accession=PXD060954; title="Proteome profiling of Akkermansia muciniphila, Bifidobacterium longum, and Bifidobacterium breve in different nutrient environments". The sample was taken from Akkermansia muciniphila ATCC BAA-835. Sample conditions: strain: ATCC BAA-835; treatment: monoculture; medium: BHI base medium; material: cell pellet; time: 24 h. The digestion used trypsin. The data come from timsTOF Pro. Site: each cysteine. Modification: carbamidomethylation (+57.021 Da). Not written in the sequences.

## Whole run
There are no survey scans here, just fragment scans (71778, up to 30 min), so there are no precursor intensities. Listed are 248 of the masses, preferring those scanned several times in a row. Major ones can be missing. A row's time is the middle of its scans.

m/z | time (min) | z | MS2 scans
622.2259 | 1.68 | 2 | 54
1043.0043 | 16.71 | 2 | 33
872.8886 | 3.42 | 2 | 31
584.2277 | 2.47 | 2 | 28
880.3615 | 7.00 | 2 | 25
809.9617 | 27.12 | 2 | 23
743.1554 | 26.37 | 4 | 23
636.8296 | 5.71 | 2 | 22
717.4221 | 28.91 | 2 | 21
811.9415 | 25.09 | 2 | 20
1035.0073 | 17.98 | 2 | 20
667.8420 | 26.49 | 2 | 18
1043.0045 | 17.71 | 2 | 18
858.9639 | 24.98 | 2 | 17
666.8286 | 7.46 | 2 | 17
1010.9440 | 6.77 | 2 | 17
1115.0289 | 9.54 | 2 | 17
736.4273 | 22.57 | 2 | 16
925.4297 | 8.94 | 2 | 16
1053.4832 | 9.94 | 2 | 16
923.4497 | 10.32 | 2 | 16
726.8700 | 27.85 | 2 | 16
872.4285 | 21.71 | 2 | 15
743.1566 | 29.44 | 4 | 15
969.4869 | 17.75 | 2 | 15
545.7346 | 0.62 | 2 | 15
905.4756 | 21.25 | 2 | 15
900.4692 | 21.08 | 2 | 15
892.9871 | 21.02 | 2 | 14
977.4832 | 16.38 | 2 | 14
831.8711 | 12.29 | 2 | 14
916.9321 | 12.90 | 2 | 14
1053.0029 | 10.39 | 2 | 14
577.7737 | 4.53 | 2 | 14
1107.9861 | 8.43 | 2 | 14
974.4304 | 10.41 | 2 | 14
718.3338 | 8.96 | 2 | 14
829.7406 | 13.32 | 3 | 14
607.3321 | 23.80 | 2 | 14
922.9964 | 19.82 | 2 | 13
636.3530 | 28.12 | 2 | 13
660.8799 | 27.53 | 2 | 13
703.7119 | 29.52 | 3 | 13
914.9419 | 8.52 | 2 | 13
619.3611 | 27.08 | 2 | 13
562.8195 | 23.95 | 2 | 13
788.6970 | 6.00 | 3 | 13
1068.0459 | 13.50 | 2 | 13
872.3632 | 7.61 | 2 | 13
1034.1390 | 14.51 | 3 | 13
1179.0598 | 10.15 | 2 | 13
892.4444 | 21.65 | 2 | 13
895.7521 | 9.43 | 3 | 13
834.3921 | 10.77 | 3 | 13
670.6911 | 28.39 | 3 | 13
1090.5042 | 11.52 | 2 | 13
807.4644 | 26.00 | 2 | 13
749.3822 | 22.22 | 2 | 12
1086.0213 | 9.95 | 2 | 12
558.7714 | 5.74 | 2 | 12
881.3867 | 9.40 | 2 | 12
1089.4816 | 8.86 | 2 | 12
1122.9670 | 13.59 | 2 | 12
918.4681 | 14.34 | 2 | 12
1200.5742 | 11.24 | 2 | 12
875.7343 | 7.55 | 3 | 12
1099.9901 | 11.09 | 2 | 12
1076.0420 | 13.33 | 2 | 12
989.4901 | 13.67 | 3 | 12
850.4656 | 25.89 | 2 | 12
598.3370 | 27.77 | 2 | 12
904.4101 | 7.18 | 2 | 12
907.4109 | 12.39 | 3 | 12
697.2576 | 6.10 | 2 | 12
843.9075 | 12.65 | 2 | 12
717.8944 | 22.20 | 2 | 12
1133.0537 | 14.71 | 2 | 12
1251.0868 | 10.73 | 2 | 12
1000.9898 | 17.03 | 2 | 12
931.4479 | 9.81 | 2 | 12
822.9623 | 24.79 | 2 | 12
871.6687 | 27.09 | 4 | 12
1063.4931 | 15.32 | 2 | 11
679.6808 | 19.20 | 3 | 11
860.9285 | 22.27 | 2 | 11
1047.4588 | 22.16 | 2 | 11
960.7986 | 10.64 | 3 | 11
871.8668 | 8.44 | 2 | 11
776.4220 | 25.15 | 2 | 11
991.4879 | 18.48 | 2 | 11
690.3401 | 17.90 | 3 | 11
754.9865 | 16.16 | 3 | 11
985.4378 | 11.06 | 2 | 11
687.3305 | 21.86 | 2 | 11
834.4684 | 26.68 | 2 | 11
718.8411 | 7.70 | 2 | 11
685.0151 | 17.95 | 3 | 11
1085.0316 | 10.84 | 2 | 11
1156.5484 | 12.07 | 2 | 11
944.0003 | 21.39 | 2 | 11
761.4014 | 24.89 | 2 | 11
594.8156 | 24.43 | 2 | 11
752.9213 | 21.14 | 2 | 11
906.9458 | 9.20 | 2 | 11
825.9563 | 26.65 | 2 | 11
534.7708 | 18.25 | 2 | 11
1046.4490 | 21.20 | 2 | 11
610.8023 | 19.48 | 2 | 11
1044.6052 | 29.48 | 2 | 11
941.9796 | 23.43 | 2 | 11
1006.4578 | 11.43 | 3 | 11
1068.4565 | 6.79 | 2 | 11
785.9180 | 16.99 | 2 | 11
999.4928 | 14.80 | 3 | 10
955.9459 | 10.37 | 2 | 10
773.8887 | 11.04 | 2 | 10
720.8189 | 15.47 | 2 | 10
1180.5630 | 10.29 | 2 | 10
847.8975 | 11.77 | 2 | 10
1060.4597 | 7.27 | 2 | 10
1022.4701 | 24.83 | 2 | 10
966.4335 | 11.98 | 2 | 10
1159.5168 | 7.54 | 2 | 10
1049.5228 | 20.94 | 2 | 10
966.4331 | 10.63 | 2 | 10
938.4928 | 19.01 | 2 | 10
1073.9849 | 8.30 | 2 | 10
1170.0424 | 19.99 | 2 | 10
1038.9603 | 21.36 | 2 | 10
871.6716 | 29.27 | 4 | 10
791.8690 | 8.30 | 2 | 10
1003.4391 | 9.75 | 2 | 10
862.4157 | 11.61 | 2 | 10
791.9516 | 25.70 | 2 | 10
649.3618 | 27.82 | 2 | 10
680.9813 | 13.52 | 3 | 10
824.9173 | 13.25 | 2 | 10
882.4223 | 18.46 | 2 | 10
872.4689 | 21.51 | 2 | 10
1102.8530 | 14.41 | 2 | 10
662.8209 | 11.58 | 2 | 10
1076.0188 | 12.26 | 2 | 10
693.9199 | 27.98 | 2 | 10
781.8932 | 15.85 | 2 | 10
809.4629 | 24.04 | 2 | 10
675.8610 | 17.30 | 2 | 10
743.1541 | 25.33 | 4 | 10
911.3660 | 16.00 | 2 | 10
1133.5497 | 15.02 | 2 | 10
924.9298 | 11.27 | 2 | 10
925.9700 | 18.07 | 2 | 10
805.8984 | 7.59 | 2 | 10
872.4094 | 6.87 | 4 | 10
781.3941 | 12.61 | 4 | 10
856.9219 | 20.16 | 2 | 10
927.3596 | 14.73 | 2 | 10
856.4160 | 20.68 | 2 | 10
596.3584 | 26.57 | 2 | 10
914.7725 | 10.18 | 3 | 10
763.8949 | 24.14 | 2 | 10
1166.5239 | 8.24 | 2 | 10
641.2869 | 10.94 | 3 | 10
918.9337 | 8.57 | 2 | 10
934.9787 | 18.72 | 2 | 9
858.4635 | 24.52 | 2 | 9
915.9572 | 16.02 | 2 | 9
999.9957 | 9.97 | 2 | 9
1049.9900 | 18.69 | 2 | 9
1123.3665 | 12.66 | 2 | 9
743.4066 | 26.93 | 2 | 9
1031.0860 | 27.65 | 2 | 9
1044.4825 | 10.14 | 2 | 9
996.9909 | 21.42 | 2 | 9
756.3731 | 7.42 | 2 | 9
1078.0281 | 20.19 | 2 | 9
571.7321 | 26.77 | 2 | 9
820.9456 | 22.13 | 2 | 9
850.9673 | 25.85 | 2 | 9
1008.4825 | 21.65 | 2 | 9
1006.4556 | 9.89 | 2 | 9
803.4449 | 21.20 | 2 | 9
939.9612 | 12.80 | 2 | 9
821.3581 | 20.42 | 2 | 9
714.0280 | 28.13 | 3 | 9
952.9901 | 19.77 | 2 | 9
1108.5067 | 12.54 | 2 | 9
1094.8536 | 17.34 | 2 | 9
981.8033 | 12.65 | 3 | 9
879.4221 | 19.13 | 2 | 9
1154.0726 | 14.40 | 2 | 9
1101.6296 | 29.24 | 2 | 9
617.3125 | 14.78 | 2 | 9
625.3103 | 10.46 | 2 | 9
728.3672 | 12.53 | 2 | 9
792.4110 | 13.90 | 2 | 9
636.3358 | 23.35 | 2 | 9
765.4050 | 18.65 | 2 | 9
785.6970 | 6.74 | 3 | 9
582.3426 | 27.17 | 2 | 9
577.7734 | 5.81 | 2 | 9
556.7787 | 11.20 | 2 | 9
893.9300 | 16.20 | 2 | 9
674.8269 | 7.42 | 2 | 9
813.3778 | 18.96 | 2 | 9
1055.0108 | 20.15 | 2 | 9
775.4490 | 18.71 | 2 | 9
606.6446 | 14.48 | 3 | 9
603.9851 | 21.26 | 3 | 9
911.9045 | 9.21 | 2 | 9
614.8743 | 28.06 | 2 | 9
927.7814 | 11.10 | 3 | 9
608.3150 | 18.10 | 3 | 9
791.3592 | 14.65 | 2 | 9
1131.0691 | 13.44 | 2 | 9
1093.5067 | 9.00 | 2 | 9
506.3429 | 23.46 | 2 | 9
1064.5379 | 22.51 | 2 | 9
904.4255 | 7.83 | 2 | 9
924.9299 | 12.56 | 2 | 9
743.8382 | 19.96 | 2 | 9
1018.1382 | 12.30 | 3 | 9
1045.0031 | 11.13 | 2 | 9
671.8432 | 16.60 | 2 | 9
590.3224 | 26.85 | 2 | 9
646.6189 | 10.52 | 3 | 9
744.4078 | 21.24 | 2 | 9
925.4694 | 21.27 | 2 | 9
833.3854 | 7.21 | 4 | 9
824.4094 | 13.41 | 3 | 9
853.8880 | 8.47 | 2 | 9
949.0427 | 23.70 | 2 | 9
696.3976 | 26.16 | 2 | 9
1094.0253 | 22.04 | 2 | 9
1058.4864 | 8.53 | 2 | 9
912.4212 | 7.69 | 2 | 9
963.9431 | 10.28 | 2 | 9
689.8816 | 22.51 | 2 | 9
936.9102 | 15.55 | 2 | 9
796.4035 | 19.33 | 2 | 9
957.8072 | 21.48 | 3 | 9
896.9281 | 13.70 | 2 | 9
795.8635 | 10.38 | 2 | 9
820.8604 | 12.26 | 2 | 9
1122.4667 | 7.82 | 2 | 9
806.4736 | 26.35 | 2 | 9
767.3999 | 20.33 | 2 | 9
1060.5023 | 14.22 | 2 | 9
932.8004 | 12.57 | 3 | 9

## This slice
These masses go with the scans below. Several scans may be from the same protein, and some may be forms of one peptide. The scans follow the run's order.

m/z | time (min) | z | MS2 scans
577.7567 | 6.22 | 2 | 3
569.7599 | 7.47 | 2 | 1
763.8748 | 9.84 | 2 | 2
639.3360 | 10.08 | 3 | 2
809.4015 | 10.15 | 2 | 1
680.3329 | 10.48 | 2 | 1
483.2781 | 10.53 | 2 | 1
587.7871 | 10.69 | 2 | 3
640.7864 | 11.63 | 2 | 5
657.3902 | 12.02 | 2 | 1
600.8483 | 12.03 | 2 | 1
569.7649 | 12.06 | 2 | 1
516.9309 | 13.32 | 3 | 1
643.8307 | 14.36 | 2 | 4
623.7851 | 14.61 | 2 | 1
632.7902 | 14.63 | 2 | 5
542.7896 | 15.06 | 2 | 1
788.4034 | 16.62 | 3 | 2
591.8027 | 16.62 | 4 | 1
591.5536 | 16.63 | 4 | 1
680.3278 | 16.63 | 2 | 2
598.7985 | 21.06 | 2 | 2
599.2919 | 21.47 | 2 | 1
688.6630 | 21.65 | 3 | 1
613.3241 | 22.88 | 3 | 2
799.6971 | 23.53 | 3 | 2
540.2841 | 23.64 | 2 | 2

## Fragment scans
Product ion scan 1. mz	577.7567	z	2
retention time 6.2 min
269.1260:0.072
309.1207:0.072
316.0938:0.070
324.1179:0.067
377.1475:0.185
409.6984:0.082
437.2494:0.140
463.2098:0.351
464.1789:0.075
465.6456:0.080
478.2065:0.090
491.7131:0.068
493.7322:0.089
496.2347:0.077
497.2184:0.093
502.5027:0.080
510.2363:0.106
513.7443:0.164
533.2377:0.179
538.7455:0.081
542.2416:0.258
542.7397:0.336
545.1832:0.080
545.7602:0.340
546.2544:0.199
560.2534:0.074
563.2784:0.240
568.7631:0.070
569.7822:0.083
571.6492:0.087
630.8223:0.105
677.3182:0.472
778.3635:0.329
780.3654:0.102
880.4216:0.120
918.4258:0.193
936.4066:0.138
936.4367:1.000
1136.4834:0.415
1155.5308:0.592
Annotated peaks: y(5) = 563.2784, y(6) +N = 677.3182, y(7) +T = 778.3635, y(9) +GT = 936.4367, y(10)++ +M(+15.99) = 542.2416, b(4) = 377.1475, y(5)-NH3 = 546.2544, y(9)-H2O = 918.4258, y(10)-CH4SO++ = 510.2363, y(10)-H2O++ = 533.2377, parent-CH4SO++ = 545.7602, y(10)++ 13C = 542.7397
Leading candidate: AM(+15.99)GTTNVDSSR (confidence 99%)
Source protein: Peptidase M16 domain protein (Amuc_0576, B2UPD6)

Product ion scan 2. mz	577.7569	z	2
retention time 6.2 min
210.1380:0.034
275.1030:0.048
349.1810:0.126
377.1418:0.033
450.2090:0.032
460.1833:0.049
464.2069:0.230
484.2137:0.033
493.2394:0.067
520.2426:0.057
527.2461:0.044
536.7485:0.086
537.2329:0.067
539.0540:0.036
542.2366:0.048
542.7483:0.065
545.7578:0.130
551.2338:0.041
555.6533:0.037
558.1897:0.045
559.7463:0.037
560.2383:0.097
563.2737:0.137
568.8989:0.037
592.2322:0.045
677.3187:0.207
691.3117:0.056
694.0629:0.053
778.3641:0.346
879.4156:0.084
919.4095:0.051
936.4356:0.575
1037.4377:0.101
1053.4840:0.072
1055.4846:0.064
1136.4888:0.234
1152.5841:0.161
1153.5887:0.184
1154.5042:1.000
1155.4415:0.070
Same precursor as scan 1 and at about the same time. Recurring here: that scan's b(4), y(5), y(6), y(7), y(9) and y(10)++.
Annotated peaks: y(3) +SSR = 349.1810, y(4) +D = 464.2069, y(5) +V = 563.2737, y(6) +N = 677.3187, y(7) +T = 778.3641, y(8) +T = 879.4156, y(9) +G = 936.4356, y(10)++ +M(+15.99) = 542.2366, b(4) = 377.1418, b(6) +TN = 592.2322, b(7) +V = 691.3117, y(9)-NH3 = 919.4095, b(5)-H2O = 460.1833, parent-CH4SO++ = 545.7578, parent = 1154.5042
Leading candidate: AM(+15.99)GTTNVDSSR (confidence 99%)
Source protein: Peptidase M16 domain protein (Amuc_0576, B2UPD6)

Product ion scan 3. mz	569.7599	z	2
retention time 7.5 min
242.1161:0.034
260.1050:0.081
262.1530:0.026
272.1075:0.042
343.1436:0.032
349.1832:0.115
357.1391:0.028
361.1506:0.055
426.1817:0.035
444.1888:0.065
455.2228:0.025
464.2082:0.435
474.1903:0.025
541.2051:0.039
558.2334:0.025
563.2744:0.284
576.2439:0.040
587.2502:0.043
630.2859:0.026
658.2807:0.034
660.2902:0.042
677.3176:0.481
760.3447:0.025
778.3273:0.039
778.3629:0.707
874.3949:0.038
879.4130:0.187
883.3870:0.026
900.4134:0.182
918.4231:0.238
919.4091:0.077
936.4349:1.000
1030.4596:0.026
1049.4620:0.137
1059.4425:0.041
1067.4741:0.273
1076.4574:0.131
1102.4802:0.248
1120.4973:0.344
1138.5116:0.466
Relative to scan 1, the neutral mass is about 15.99 Da lighter. The peaks in common include scan 1's y(5), y(6), y(7) and y(9). Moved by the same mass: scan 1's b(4) to 361.1506.
Annotated peaks: y(2) +SR = 262.1530, y(3) +S = 349.1832, y(4) +D = 464.2082, y(5) +V = 563.2744, y(6) +N = 677.3176, y(7) +T = 778.3629, y(8) +T = 879.4130, y(9) +G = 936.4349, y(10) +M = 1067.4741, b(3) +AMG = 260.1050, b(4) +T = 361.1506, b(6) +TN = 576.2439, y(6)-NH3 = 660.2902, y(7)-H2O = 760.3447, y(9)-H2O = 918.4231, y(9)-NH3 = 919.4091, y(10)-H2O = 1049.4620, b(4)-H2O = 343.1436, b(5)-H2O = 444.1888, b(6)-H2O = 558.2334, b(7)-NH3 = 658.2807, parent = 1138.5116
Leading candidate: AMGTTNVDSSR (confidence 99%)
Source protein: Peptidase M16 domain protein (Amuc_0576, B2UPD6)

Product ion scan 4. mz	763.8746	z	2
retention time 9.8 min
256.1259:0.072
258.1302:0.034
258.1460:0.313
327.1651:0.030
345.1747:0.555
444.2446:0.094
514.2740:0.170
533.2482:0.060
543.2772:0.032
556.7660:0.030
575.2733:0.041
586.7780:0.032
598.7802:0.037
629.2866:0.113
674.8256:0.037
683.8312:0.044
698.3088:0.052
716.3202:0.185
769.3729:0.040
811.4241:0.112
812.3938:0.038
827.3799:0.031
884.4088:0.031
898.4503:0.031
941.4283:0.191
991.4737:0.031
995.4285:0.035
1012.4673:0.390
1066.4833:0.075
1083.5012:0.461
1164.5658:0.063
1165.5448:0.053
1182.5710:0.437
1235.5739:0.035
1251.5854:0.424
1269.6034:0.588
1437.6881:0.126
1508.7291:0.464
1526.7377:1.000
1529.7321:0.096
Annotated peaks: y(3) +PAA = 258.1460, y(4) +S = 345.1747, y(5) +V = 444.2446, y(9) = 811.4241, y(10) +S = 898.4503, b(6) = 629.2866, b(7) +S = 716.3202, b(9) +PQ = 941.4283, b(10) +A = 1012.4673, b(11) +A = 1083.5012, b(12) +V = 1182.5710, b(13) +S = 1269.6034, b(14)++ +P = 683.8312, b(15) +A = 1437.6881, y(4)-H2O = 327.1651, b(7)-H2O = 698.3088, b(10)-NH3 = 995.4285, b(11)-NH3 = 1066.4833, b(11)-H2O++ = 533.2482, b(12)-H2O = 1164.5658, b(12)-NH3 = 1165.5448, b(13)-H2O = 1251.5854, b(14)-H2O++ = 674.8256, parent = 1526.7377, int. SPA = 256.1259
Leading candidate: QADKADSPQAAVSPAA (confidence 99%)
Source protein: Peptidase M16 domain protein (Amuc_0576, B2UPD6)

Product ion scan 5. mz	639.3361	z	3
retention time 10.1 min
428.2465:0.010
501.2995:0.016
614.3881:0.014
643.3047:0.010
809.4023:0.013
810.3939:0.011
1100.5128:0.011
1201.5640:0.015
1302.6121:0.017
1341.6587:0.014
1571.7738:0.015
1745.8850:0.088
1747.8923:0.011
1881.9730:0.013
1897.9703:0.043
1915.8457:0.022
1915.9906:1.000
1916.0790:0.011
Annotated peaks: y(5) = 501.2995, y(6) +L = 614.3881, y(15)++ = 809.4023, y(16) +K = 1745.8850, b(4) = 428.2465, b(10) = 1100.5128, b(11) +T = 1201.5640, b(12) +T = 1302.6121, b(15) +LGV = 1571.7738, b(12)-NH3++ = 643.3047, parent = 1915.9906
Leading candidate: GLKEQDKGDETTLGVTPK (confidence 90%)
Source protein: Peptidase M16 domain protein (Amuc_0576, B2UPD6)

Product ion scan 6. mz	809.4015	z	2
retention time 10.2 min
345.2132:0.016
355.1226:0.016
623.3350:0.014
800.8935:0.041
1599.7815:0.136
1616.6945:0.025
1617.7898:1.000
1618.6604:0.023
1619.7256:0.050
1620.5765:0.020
Annotated peaks: y(3) +TPK = 345.2132, y(12)++ = 623.3350, b(3)-H2O = 355.1226, parent-NH3++ = 800.8935, parent = 1617.7898
Leading candidate: EQDKGDETTLGVTPK (confidence 60%); or none of these (confidence 40%)
Source protein: Peptidase M16 domain protein (Amuc_0576, B2UPD6), if the peptide is right

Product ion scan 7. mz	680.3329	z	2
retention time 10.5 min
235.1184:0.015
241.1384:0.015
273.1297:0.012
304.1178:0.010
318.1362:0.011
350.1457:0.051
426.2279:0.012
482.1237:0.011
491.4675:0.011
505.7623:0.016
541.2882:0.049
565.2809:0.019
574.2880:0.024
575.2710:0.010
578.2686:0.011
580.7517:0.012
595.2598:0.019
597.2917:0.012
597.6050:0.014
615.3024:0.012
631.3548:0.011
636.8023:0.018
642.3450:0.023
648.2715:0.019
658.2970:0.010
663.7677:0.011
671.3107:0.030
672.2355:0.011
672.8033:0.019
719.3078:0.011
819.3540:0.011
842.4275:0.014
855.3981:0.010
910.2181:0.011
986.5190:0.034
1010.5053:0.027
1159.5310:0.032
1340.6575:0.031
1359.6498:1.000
Annotated peaks: y(5) = 541.2882, y(6) +T = 642.3450, y(8) +AE = 842.4275, y(10) +PA = 1010.5053, y(10)++ = 505.7623, y(11)++ +H = 574.2880, b(3) +PDH = 350.1457, b(8) = 819.3540, y(4)-H2O = 426.2279, y(11)-H2O++ = 565.2809, parent = 1359.6498
Leading candidate: PDHPAAETPPAEK (confidence 70%); or none of these (confidence 30%)
Source protein: Peptidase M16 domain protein (Amuc_0576, B2UPD6), if the peptide is right

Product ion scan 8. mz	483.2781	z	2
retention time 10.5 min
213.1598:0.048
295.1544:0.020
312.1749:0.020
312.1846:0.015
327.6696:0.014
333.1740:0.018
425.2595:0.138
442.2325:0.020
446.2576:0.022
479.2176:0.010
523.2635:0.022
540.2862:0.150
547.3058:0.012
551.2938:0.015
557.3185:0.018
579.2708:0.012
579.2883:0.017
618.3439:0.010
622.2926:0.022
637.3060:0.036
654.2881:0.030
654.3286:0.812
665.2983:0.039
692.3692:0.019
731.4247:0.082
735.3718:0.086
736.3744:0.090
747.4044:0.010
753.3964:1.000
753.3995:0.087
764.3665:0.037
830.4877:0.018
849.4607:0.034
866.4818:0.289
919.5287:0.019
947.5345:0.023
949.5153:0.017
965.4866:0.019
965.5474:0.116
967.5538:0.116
Annotated peaks: y(2) +HR = 312.1749, y(3) +L = 425.2595, y(4) +D = 540.2862, y(5) +N = 654.3286, y(5)++ = 327.6696, y(6) +V = 753.3995, y(7) +L = 866.4818, b(2) +VL = 213.1598, y(2)-NH3 = 295.1544, y(4)-NH3 = 523.2635, y(5)-NH3 = 637.3060, y(6)-NH3 = 736.3744, y(7)-NH3 = 849.4607, parent = 965.5474
Leading candidate: VLVNDLHR (confidence 99%)
Source protein: Peptidase M16 domain protein (Amuc_0576, B2UPD6)

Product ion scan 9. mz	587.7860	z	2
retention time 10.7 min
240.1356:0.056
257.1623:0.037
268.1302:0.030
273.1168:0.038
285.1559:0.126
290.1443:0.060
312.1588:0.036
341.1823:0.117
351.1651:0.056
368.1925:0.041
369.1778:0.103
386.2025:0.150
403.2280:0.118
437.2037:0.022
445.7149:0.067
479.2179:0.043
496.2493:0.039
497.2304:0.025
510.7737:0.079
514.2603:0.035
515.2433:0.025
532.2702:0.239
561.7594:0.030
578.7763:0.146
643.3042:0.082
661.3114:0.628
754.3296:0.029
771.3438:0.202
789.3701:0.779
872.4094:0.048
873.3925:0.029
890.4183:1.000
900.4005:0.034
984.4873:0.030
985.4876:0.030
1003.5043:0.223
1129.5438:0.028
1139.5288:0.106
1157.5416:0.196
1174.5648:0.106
Annotated peaks: y(2) +DR = 290.1443, y(3) +L = 403.2280, y(4) +E = 532.2702, y(5) +E = 661.3114, y(6) +Q = 789.3701, y(7) +T = 890.4183, y(7)++ = 445.7149, y(8) +I = 1003.5043, b(3) +GNI = 285.1559, b(4) +T = 386.2025, b(5) +Q = 514.2603, b(6) +E = 643.3042, y(2)-NH3 = 273.1168, y(4)-NH3 = 515.2433, y(7)-H2O = 872.4094, y(7)-NH3 = 873.3925, y(7)-NH3++ = 437.2037, y(8)-H2O = 985.4876, b(3)-NH3 = 268.1302, b(4)-H2O = 368.1925, b(4)-NH3 = 369.1778, b(5)-H2O = 496.2493, b(5)-NH3 = 497.2304, b(7)-H2O = 754.3296, a(3) = 257.1623, parent-H2O++ = 578.7763, parent = 1174.5648
Leading candidate: GNITQEELDR (confidence 99%)
Source protein: Peptidase M16 domain protein (Amuc_0576, B2UPD6)

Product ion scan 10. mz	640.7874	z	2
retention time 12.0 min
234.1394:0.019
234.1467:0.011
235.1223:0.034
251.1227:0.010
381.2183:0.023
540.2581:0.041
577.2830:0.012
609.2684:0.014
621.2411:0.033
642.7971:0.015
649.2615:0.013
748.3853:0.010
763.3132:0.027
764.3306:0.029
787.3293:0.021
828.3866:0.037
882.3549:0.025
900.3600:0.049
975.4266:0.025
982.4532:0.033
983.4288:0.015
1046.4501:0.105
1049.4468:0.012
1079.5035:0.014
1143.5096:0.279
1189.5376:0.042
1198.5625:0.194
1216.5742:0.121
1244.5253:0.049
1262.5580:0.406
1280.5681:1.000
Annotated peaks: y(2) +SK = 234.1467, y(3) +F = 381.2183, y(7) = 828.3866, y(8) +M(+15.99) = 975.4266, y(9) +A = 1046.4501, y(10) +P = 1143.5096, b(2) +HP = 235.1223, b(8) = 900.3600, b(6)-H2O = 621.2411, b(8)-H2O = 882.3549, parent = 1280.5681, int. PAM(+15.99)ADF = 649.2615
Leading candidate: HPAM(+15.99)ADFNFSK (confidence 99%)
Source protein: Peptidase M16 domain protein (Amuc_0576, B2UPD6)

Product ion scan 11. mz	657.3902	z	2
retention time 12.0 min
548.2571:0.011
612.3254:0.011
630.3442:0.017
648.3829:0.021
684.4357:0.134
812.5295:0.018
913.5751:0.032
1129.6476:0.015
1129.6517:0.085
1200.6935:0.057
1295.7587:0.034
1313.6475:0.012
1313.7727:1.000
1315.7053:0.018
Annotated peaks: y(6) = 684.4357, y(7) +K = 812.5295, y(8) +T = 913.5751, y(10) +SE = 1129.6517, y(11) +A = 1200.6935, b(6) = 630.3442, b(6)-H2O = 612.3254, parent-H2O++ = 648.3829, parent = 1313.7727
Leading candidate: IASETKPLVISR (confidence 90%)
Source protein: Peptidase M16 domain protein (Amuc_0576, B2UPD6)

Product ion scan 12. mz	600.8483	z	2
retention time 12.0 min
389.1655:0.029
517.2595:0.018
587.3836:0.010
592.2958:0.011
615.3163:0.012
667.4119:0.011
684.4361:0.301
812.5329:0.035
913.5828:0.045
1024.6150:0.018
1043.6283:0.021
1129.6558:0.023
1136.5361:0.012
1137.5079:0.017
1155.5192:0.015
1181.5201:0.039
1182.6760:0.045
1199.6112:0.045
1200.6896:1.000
Relative to scan 11, the neutral mass is about 113.08 Da lighter. Recurring here: scan 11's y(6), y(7), y(8) and y(10). Moved by the same mass: scan 11's b(6) to 517.2595 (b(5) here).
Annotated peaks: y(5) = 587.3836, y(6) +P = 684.4361, y(7) +K = 812.5329, y(8) +T = 913.5828, y(10) +SE = 1129.6558, b(4) = 389.1655, b(5) +K = 517.2595, y(6)-NH3 = 667.4119, y(9)-H2O = 1024.6150, parent = 1200.6896
Leading candidate: ASETKPLVISR (confidence 99%)
Source protein: Peptidase M16 domain protein (Amuc_0576, B2UPD6)

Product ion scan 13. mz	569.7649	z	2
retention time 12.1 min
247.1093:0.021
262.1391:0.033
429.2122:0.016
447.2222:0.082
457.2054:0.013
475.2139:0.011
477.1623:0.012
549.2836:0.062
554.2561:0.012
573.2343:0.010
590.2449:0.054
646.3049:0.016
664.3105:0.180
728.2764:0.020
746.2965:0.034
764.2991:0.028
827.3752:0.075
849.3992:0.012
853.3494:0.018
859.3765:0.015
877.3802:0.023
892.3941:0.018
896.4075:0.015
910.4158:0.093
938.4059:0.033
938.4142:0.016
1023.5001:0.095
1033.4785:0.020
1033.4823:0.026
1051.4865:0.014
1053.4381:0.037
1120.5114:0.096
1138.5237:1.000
Annotated peaks: y(2) +DK = 262.1391, y(5) +SSI = 549.2836, y(6) +D = 664.3105, y(7) +Y = 827.3752, y(8) +T(-18.01) = 910.4158, y(9) +L = 1023.5001, b(4) = 475.2139, b(5) +D = 590.2449, b(7) +SS = 764.2991, b(8) +I = 877.3802, y(6)-H2O = 646.3049, y(8)-H2O = 892.3941, b(4)-H2O = 457.2054, b(7)-H2O = 746.2965, b(8)-H2O = 859.3765, a(4) = 447.2222, a(8) = 849.3992, parent = 1138.5237
Leading candidate: DLT(-18.01)YDSSIDK (confidence 90%)
Source protein: Peptidase M16 domain protein (Amuc_0576, B2UPD6)

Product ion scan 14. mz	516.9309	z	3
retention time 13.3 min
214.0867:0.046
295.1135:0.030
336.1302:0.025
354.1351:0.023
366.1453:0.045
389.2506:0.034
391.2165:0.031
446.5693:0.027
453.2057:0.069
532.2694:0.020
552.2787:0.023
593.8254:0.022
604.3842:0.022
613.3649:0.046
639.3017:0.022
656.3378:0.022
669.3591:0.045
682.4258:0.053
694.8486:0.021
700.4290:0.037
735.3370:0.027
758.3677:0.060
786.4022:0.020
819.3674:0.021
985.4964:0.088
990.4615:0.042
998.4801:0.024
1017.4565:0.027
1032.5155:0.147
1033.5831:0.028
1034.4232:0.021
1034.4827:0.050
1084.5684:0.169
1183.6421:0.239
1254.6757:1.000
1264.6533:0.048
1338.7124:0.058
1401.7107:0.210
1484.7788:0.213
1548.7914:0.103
Annotated peaks: y(4) = 532.2694, y(6) +PE = 758.3677, y(8) +AR = 985.4964, y(9) +V = 1084.5684, y(10) +V = 1183.6421, y(11) +A = 1254.6757, y(12) +M(+15.99) = 1401.7107, b(2) +FM(+15.99) = 295.1135, b(3) +A = 366.1453
Leading candidate: FM(+15.99)AVVARPEEIDR (confidence 99%)
Source protein: Peptidase M16 domain protein (Amuc_0576, B2UPD6)

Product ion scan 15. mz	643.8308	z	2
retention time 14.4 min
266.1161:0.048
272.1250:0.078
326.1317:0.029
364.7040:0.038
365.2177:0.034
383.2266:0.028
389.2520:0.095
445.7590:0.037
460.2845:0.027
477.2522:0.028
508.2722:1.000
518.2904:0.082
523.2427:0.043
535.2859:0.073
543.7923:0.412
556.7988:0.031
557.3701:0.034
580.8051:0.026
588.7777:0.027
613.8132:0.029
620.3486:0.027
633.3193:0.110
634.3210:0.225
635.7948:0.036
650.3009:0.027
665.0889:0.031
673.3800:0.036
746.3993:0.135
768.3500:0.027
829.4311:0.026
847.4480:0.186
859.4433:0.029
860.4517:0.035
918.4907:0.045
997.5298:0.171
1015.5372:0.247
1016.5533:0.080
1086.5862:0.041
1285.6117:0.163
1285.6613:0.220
Annotated peaks: y(3) +TLR = 389.2520, y(4) +E = 518.2904, y(5) +D = 633.3193, y(6) +L = 746.3993, y(7) +T = 847.4480, y(8) +A = 918.4907, y(9) +P = 1015.5372, y(9)++ = 508.2722, y(10) +A = 1086.5862, y(10)++ = 543.7923, b(3) +AEA = 272.1250, y(6)-H2O++ = 364.7040, y(7)-H2O = 829.4311, y(9)-H2O = 997.5298, y(10)-NH3++ = 535.2859, b(6)-H2O = 523.2427, int. PATL = 383.2266
Leading candidate: AEAPATLDETLR (confidence 99%)
Source protein: Peptidase M16 domain protein (Amuc_0576, B2UPD6)

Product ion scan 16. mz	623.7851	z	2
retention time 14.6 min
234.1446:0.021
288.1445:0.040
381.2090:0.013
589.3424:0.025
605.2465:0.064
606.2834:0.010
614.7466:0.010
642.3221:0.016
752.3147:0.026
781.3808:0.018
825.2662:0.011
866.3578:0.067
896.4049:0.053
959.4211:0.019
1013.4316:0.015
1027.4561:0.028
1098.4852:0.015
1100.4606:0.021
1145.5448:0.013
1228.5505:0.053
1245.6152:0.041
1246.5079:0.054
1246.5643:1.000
Annotated peaks: -
Leading candidate: no peptide assigned

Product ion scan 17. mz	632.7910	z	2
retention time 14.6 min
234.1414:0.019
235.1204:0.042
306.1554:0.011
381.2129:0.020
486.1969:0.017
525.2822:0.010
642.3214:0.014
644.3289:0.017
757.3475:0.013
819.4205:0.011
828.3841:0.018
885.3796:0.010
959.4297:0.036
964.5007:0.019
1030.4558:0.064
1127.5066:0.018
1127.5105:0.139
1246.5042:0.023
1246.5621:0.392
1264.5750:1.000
Against scan 10, this peptide measures about 15.99 Da lighter. The peaks in common include scan 10's b(2), y(2), y(3) and y(7). Moved by the same mass: scan 10's y(8) to 959.4297, y(9) to 1030.4558, y(10) to 1127.5105.
Annotated peaks: y(2) +SK = 234.1414, y(3) +F = 381.2129, y(5) +FN = 642.3214, y(6) +D = 757.3475, y(7) +A = 828.3841, y(8) +M = 959.4297, y(9) +A = 1030.4558, y(10) +P = 1127.5105, b(2) +HP = 235.1204, b(3) +A = 306.1554, parent = 1264.5750
Leading candidate: HPAMADFNFSK (confidence 99%)
Source protein: Peptidase M16 domain protein (Amuc_0576, B2UPD6)

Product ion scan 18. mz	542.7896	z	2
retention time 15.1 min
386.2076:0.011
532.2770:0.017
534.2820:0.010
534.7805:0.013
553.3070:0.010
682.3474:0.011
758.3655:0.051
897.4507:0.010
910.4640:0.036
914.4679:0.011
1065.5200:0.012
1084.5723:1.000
Annotated peaks: y(4) = 532.2770, y(6) +PE = 758.3655, y(7) +R = 914.4679, b(5) = 553.3070, b(6) +E = 682.3474, b(8) +ID = 910.4640, y(3)-NH3 = 386.2076, y(7)-NH3 = 897.4507, parent-NH3++ = 534.2820, parent = 1084.5723, parent-NH3++ 13C = 534.7805
Leading candidate: VARPEEIDR (confidence 90%)
Source protein: Peptidase M16 domain protein (Amuc_0576, B2UPD6)

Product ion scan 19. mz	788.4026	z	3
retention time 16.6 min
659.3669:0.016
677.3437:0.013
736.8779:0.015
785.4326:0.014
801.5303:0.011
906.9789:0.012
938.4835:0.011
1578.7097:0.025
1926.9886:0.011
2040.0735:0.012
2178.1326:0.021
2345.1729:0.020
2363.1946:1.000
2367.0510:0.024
Annotated peaks: y(14)++ = 736.8779, y(17)++ +LNI = 906.9789, y(18) +N = 1926.9886, y(19) +L = 2040.0735, b(12)++ = 677.3437, parent = 2363.1946
Leading candidate: GEHLNLNILPDHPAAETPPAEK (confidence 60%); or none of these (confidence 40%)
Source protein: Peptidase M16 domain protein (Amuc_0576, B2UPD6), if the peptide is right

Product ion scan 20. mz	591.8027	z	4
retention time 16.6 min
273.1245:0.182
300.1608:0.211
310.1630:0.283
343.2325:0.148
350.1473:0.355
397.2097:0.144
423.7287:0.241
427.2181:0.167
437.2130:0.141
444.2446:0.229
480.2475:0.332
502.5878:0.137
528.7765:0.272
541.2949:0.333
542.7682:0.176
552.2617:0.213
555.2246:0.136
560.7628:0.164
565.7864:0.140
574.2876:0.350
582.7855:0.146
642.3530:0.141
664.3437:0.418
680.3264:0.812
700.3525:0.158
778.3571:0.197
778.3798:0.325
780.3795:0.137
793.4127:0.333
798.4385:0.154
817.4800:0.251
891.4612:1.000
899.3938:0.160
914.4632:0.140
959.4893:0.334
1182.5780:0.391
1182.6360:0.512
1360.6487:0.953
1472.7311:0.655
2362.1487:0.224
Annotated peaks: y(4) = 444.2446, y(5) +P = 541.2949, y(11)++ = 574.2876, y(13)++ +PD = 680.3264, y(14) +L = 1472.7311, y(15)++ +I = 793.4127, b(4) = 437.2130, b(6) +NL = 664.3437, b(7) +N = 778.3798, b(8) +I = 891.4612, y(4)-NH3 = 427.2181, int. PDH = 350.1473
Leading candidate: GEHLNLNILPDHPAAETPPAEK selected as M+1 (confidence 90%)
Source protein: Peptidase M16 domain protein (Amuc_0576, B2UPD6)

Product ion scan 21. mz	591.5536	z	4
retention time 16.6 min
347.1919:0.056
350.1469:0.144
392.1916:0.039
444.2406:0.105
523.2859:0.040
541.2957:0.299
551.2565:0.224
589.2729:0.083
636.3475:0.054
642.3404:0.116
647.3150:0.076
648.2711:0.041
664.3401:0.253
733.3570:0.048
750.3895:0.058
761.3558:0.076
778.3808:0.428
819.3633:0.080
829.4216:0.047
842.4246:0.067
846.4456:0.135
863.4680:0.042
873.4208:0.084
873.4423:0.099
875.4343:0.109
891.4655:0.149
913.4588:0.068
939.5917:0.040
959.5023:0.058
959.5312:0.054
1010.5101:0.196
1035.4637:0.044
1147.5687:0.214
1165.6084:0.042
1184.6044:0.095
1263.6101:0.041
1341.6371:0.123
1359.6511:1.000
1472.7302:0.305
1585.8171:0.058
Annotated peaks: y(3) +AEK = 347.1919, y(4) +P = 444.2406, y(5) +P = 541.2957, y(6) +T = 642.3404, y(8) +AE = 842.4246, y(9) +A = 913.4588, y(10) +P = 1010.5101, y(11) +H = 1147.5687, y(13) +PD = 1359.6511, y(14) +L = 1472.7302, y(15) +I = 1585.8171, b(5) = 551.2565, b(6) +L = 664.3401, b(7) +N = 778.3808, b(8) +I = 891.4655, y(5)-H2O = 523.2859, y(13)-H2O = 1341.6371, b(6)-NH3 = 647.3150, b(7)-NH3 = 761.3558, a(6) = 636.3475, a(7) = 750.3895, a(8) = 863.4680, int. PDH = 350.1469, int. PDHPAA = 589.2729
Leading candidate: GEHLNLNILPDHPAAETPPAEK (confidence 99%)
Source protein: Peptidase M16 domain protein (Amuc_0576, B2UPD6)

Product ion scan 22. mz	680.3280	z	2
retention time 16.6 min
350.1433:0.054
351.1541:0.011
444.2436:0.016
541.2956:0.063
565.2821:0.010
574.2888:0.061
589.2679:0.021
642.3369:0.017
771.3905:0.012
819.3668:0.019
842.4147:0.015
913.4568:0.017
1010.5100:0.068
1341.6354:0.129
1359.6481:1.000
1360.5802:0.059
Against scan 21, the neutral mass is about 1003.54 Da lighter. The peaks in common include that scan's y(4), y(5), y(6), y(8), y(9) and y(10).
Annotated peaks: y(4) = 444.2436, y(5) +P = 541.2956, y(6) +T = 642.3369, y(7) +E = 771.3905, y(8) +A = 842.4147, y(9) +A = 913.4568, y(10) +P = 1010.5100, y(11)++ +H = 574.2888, b(3) +PDH = 350.1433, b(6) +PAA = 589.2679, b(8) +ET = 819.3668, y(11)-H2O++ = 565.2821, parent = 1359.6481
Leading candidate: PDHPAAETPPAEK (confidence 99%)
Source protein: Peptidase M16 domain protein (Amuc_0576, B2UPD6)

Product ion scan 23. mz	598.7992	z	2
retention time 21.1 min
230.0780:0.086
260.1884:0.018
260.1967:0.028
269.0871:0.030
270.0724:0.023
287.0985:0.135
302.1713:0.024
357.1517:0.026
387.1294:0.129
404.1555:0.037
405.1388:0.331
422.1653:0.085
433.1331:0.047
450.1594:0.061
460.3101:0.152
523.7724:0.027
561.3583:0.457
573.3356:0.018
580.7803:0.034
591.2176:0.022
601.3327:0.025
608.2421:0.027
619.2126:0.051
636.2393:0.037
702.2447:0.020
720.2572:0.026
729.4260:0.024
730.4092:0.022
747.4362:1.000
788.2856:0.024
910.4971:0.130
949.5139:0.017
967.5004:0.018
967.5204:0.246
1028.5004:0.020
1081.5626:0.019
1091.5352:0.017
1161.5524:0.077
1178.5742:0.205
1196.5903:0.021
Annotated peaks: y(2) +LK = 260.1967, y(4) +SL = 460.3101, y(5) +T = 561.3583, y(6) +W = 747.4362, y(7) +Y = 910.4971, y(8) +G = 967.5204, y(9) +N = 1081.5626, b(2) +DN = 230.0780, b(3) +G = 287.0985, b(4) +Y = 450.1594, b(5) +W = 636.2393, y(6)-H2O = 729.4260, y(6)-NH3 = 730.4092, y(8)-H2O = 949.5139, b(3)-H2O = 269.0871, b(3)-NH3 = 270.0724, b(4)-NH3 = 433.1331, b(5)-NH3 = 619.2126, b(6)-NH3 = 720.2572, a(4) = 422.1653, a(5) = 608.2421, parent = 1196.5903, int. TSL = 302.1713
Leading candidate: DNGYWTSLLK (confidence 99%)
Source protein: Peptidase M16 domain protein (Amuc_0576, B2UPD6)

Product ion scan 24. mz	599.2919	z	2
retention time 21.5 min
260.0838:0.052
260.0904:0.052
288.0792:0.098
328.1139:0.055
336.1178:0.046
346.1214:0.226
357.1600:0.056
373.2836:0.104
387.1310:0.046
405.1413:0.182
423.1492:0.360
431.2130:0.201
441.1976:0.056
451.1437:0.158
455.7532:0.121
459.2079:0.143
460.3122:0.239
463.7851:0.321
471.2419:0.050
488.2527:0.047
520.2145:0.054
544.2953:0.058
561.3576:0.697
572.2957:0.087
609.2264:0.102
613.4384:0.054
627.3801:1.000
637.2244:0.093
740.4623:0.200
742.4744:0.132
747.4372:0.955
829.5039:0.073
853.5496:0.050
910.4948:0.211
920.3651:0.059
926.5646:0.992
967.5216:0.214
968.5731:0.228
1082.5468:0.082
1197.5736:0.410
Relative to scan 23, this peptide measures about 0.99 Da heavier. The peaks in common include that scan's y(4), y(5), y(6), y(7) and y(8). Shifted by that mass: that scan's b(3) to 288.0792, b(4) to 451.1437, b(5) to 637.2244, y(9) to 1082.5468.
Annotated peaks: y(3) +LLK = 373.2836, y(4) +S = 460.3122, y(5) +T = 561.3576, y(6) +W = 747.4372, y(7) +Y = 910.4948, y(7)++ = 455.7532, y(8) +G = 967.5216, y(9) +N(+0.98) = 1082.5468, b(3) +DN(+0.98)G = 288.0792, b(4) +Y = 451.1437, b(5) +W = 637.2244, a(4) = 423.1492, a(5) = 609.2264, parent = 1197.5736, int. N(+0.98)GY = 336.1178
Leading candidate: DN(+0.98)GYWTSLLK (confidence 99%)
Source protein: Peptidase M16 domain protein (Amuc_0576, B2UPD6)

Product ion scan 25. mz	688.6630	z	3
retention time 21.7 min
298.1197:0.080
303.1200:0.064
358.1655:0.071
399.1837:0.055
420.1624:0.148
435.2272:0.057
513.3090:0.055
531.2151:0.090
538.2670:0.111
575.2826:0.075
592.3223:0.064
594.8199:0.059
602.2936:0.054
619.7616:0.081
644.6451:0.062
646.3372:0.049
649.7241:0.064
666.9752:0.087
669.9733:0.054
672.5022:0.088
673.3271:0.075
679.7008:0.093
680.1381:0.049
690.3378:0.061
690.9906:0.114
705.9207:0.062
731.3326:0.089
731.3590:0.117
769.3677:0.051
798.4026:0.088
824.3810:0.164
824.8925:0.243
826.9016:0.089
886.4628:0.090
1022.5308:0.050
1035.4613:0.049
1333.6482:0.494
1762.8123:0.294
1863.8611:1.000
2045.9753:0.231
Annotated peaks: y(7) = 798.4026, y(11) = 1333.6482, y(12)++ +Q = 731.3590, y(14) +DW = 1762.8123, y(15) +T = 1863.8611, b(6) = 731.3326, y(5)-H2O = 538.2670, b(4)-H2O = 399.1837, int. TDWQ = 531.2151
Leading candidate: SITDWQPFQYLEQHGSK (confidence 85%); or none of these (confidence 15%)
Source protein: Peptidase M16 domain protein (Amuc_0576, B2UPD6)

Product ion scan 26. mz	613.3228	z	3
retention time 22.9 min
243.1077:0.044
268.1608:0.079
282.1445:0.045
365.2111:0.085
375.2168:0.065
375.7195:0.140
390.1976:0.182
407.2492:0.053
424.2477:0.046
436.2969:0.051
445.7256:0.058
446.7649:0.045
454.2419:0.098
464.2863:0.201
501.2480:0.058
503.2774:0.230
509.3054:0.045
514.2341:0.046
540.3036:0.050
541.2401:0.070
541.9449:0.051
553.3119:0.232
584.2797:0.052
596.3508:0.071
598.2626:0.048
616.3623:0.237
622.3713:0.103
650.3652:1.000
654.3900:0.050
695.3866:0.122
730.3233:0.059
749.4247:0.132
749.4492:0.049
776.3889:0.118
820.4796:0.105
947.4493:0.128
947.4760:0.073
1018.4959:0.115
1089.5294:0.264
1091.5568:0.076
Annotated peaks: y(4) = 390.1976, y(5) +I = 503.2774, y(6) +L = 616.3623, y(7) +C = 776.3889, y(8)++ +N = 445.7256, y(9) +G = 947.4493, y(10) +A = 1018.4959, y(11) +A = 1089.5294, b(4) = 365.2111, b(5) +V = 464.2863, b(6) +W = 650.3652, b(7) +V = 749.4247, b(8) +A = 820.4796, y(10)-NH3++ = 501.2480, a(6) = 622.3713, int. AGN = 243.1077, int. PAVW = 454.2419, int. PAVWV = 553.3119
Leading candidate: PVPAVWVAAGNCLIGDAK (confidence 99%)
Source protein: Peptidase M16 domain protein (Amuc_0576, B2UPD6)

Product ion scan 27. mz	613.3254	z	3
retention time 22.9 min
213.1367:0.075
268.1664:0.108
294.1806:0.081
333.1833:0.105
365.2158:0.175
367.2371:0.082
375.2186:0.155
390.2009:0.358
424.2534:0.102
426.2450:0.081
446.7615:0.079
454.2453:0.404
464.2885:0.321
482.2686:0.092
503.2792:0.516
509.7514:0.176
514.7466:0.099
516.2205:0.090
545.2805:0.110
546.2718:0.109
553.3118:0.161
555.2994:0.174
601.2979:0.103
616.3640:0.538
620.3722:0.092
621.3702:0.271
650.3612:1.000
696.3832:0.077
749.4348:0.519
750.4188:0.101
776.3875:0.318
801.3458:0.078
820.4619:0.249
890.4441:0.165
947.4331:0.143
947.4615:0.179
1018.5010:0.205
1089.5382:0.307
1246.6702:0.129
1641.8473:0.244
Same precursor as scan 26 and at about the same time. Recurring here: scan 26's b(8), y(4), y(5), y(6), y(7), y(9), y(10) and y(11).
Annotated peaks: y(3) +DAK = 333.1833, y(4) +G = 390.2009, y(5) +I = 503.2792, y(6) +L = 616.3640, y(7) +C = 776.3875, y(8) +N = 890.4441, y(9) +G = 947.4615, y(10) +A = 1018.5010, y(10)++ = 509.7514, y(11) +A = 1089.5382, y(11)++ = 545.2805, y(16) = 1641.8473, b(3) +PVP = 294.1806, b(4) +A = 365.2158, b(5) +V = 464.2885, b(6) +W = 650.3612, b(7) +V = 749.4348, b(8) +A = 820.4619, int. VPA = 268.1664, int. VPAV = 367.2371, int. PAVW = 454.2453, int. PAVWV = 553.3118
Leading candidate: PVPAVWVAAGNCLIGDAK (confidence 99%)
Source protein: Peptidase M16 domain protein (Amuc_0576, B2UPD6)

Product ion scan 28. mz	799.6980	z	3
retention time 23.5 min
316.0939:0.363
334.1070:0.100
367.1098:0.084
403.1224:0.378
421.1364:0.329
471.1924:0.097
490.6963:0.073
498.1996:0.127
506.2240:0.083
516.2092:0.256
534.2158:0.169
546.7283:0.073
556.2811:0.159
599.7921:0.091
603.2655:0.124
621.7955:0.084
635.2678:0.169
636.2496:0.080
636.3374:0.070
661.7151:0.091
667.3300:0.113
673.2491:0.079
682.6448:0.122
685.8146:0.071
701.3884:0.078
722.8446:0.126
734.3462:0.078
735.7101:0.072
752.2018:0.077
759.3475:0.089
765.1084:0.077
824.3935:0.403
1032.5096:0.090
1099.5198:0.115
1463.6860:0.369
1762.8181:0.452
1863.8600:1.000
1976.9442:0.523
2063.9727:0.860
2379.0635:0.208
Annotated peaks: y(5) = 556.2811, y(11)++ = 667.3300, y(13)++ +WQ = 824.3935, y(14) +D = 1762.8181, y(15) +T = 1863.8600, y(16) +I = 1976.9442, y(17) +S = 2063.9727, b(3) +DSM = 334.1070, b(4) +S = 421.1364, b(5) +I = 534.2158, b(6) +T = 635.2678, y(12)-NH3++ = 722.8446, b(3)-H2O = 316.0939, b(4)-H2O = 403.1224, b(5)-H2O = 516.2092, a(5) = 506.2240
Leading candidate: DSMSITDWQPFQYLEQHGSK (confidence 90%)
Source protein: Peptidase M16 domain protein (Amuc_0576, B2UPD6)

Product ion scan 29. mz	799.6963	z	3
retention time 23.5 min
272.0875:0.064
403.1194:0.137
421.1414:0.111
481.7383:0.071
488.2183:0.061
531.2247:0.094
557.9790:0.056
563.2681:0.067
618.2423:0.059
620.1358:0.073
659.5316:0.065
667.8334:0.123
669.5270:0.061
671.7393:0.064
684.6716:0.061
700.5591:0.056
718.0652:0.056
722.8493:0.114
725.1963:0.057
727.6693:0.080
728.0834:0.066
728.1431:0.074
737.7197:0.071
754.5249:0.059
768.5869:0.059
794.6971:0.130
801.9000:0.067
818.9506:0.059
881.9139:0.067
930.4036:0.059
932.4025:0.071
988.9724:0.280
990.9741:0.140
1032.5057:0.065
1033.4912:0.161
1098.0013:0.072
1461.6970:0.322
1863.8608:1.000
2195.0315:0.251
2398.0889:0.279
Annotated peaks: y(12) = 1461.6970, y(14)++ +DW = 881.9139, y(15) +T = 1863.8608, y(16)++ +I = 988.9724, y(17)++ +S = 1032.5057, y(18) +M = 2195.0315, y(18)++ = 1098.0013, b(4) = 421.1414, y(12)-NH3++ = 722.8493
Leading candidate: DSMSITDWQPFQYLEQHGSK (confidence 90%)
Source protein: Peptidase M16 domain protein (Amuc_0576, B2UPD6)

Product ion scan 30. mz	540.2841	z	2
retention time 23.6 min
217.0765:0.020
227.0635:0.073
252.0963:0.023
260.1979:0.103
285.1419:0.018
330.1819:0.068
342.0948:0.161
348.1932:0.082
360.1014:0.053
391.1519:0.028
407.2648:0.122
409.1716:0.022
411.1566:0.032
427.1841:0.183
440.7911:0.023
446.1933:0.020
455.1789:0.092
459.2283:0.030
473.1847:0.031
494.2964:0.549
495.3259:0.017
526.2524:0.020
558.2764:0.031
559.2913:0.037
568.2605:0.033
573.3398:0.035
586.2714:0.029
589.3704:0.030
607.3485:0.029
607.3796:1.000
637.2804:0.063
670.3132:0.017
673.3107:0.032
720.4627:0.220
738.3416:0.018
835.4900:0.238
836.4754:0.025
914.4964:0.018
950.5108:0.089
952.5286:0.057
Annotated peaks: y(2) +LK = 260.1979, y(3) +F = 407.2648, y(4) +S = 494.2964, y(5) +L = 607.3796, y(6) +L = 720.4627, y(7) +D = 835.4900, y(8) +D = 950.5108, b(3) +EDD = 360.1014, b(4) +L = 473.1847, b(5) +L = 586.2714, b(6) +S = 673.3107, y(5)-H2O = 589.3704, b(2)-H2O = 227.0635, b(3)-H2O = 342.0948, b(4)-H2O = 455.1789, b(5)-H2O = 568.2605, a(5) = 558.2764, int. LSF-H2O = 330.1819, int. LSF = 348.1932
Leading candidate: EDDLLSFLK (confidence 99%)
Source protein: Peptidase M16 domain protein (Amuc_0576, B2UPD6)

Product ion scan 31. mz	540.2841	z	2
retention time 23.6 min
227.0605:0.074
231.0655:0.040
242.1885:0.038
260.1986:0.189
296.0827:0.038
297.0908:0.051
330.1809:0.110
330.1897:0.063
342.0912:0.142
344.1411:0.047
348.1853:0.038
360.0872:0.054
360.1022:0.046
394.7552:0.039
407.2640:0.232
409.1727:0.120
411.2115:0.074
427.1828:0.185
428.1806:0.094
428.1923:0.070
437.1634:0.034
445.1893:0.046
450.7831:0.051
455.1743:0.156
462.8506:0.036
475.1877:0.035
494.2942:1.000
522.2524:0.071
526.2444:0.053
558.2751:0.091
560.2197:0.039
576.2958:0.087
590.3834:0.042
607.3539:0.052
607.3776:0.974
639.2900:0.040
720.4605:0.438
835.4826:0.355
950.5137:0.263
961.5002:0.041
The same precursor as scan 30 and at about the same time. Recurring here: scan 30's b(3), y(2), y(3), y(4), y(5), y(6), y(7) and y(8).
Annotated peaks: y(2) +LK = 260.1986, y(3) +F = 407.2640, y(4) +S = 494.2942, y(5) +L = 607.3776, y(6) +L = 720.4605, y(7) +D = 835.4826, y(8) +D = 950.5137, b(3) +EDD = 360.1022, b(3)-H2O = 342.0912, b(4)-H2O = 455.1743, int. DDL = 344.1411
Leading candidate: EDDLLSFLK (confidence 99%)
Source protein: Peptidase M16 domain protein (Amuc_0576, B2UPD6)

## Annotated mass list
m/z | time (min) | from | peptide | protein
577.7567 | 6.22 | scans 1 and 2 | AM(+15.99)GTTNVDSSR | Peptidase M16 domain protein (B2UPD6)
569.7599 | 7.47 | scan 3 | AMGTTNVDSSR | Peptidase M16 domain protein (B2UPD6)
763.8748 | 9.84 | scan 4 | QADKADSPQAAVSPAA | Peptidase M16 domain protein (B2UPD6)
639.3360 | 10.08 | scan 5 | GLKEQDKGDETTLGVTPK | Peptidase M16 domain protein (B2UPD6)
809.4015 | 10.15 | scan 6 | EQDKGDETTLGVTPK (uncertain) | Peptidase M16 domain protein (B2UPD6), if the peptide is right
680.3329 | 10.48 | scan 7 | PDHPAAETPPAEK (uncertain) | Peptidase M16 domain protein (B2UPD6), if the peptide is right
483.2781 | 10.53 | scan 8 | VLVNDLHR | Peptidase M16 domain protein (B2UPD6)
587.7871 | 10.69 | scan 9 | GNITQEELDR | Peptidase M16 domain protein (B2UPD6)
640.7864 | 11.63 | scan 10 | HPAM(+15.99)ADFNFSK | Peptidase M16 domain protein (B2UPD6)
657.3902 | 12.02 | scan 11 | IASETKPLVISR | Peptidase M16 domain protein (B2UPD6)
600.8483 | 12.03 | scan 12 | ASETKPLVISR | Peptidase M16 domain protein (B2UPD6)
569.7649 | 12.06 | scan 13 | DLT(-18.01)YDSSIDK | Peptidase M16 domain protein (B2UPD6)
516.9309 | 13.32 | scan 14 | FM(+15.99)AVVARPEEIDR | Peptidase M16 domain protein (B2UPD6)
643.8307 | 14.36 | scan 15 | AEAPATLDETLR | Peptidase M16 domain protein (B2UPD6)
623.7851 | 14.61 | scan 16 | unassigned | -
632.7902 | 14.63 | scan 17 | HPAMADFNFSK | Peptidase M16 domain protein (B2UPD6)
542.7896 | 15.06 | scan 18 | VARPEEIDR | Peptidase M16 domain protein (B2UPD6)
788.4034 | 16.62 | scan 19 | GEHLNLNILPDHPAAETPPAEK (uncertain) | Peptidase M16 domain protein (B2UPD6), if the peptide is right
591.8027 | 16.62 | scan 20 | GEHLNLNILPDHPAAETPPAEK selected as M+1 | Peptidase M16 domain protein (B2UPD6)
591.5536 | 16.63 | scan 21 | GEHLNLNILPDHPAAETPPAEK | Peptidase M16 domain protein (B2UPD6)
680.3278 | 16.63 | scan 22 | PDHPAAETPPAEK | Peptidase M16 domain protein (B2UPD6)
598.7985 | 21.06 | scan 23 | DNGYWTSLLK | Peptidase M16 domain protein (B2UPD6)
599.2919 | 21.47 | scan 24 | DN(+0.98)GYWTSLLK | Peptidase M16 domain protein (B2UPD6)
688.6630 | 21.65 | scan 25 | SITDWQPFQYLEQHGSK | Peptidase M16 domain protein (B2UPD6)
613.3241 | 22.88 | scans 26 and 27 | PVPAVWVAAGNCLIGDAK | Peptidase M16 domain protein (B2UPD6)
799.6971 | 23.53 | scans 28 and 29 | DSMSITDWQPFQYLEQHGSK | Peptidase M16 domain protein (B2UPD6)
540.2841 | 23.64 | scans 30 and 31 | EDDLLSFLK | Peptidase M16 domain protein (B2UPD6)

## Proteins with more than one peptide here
- Scans 1, 2, 3, 4, 5, 8, 9, 10, 11, 12, 13, 14, 15, 17, 18, 20, 21, 22, 23, 24, 25, 26, 27, 28, 29, 30 and 31: 19 peptides of Peptidase M16 domain protein (Amuc_0576, B2UPD6). These scans cover residues 707-739, 829-838, 853-862, 900-937, 1007-1027, 1056-1078, 1081-1100, 1111-1128, 1192-1200 and 1211-1228 of its 1442 residues. Scans 6, 7 and 19 may belong here too.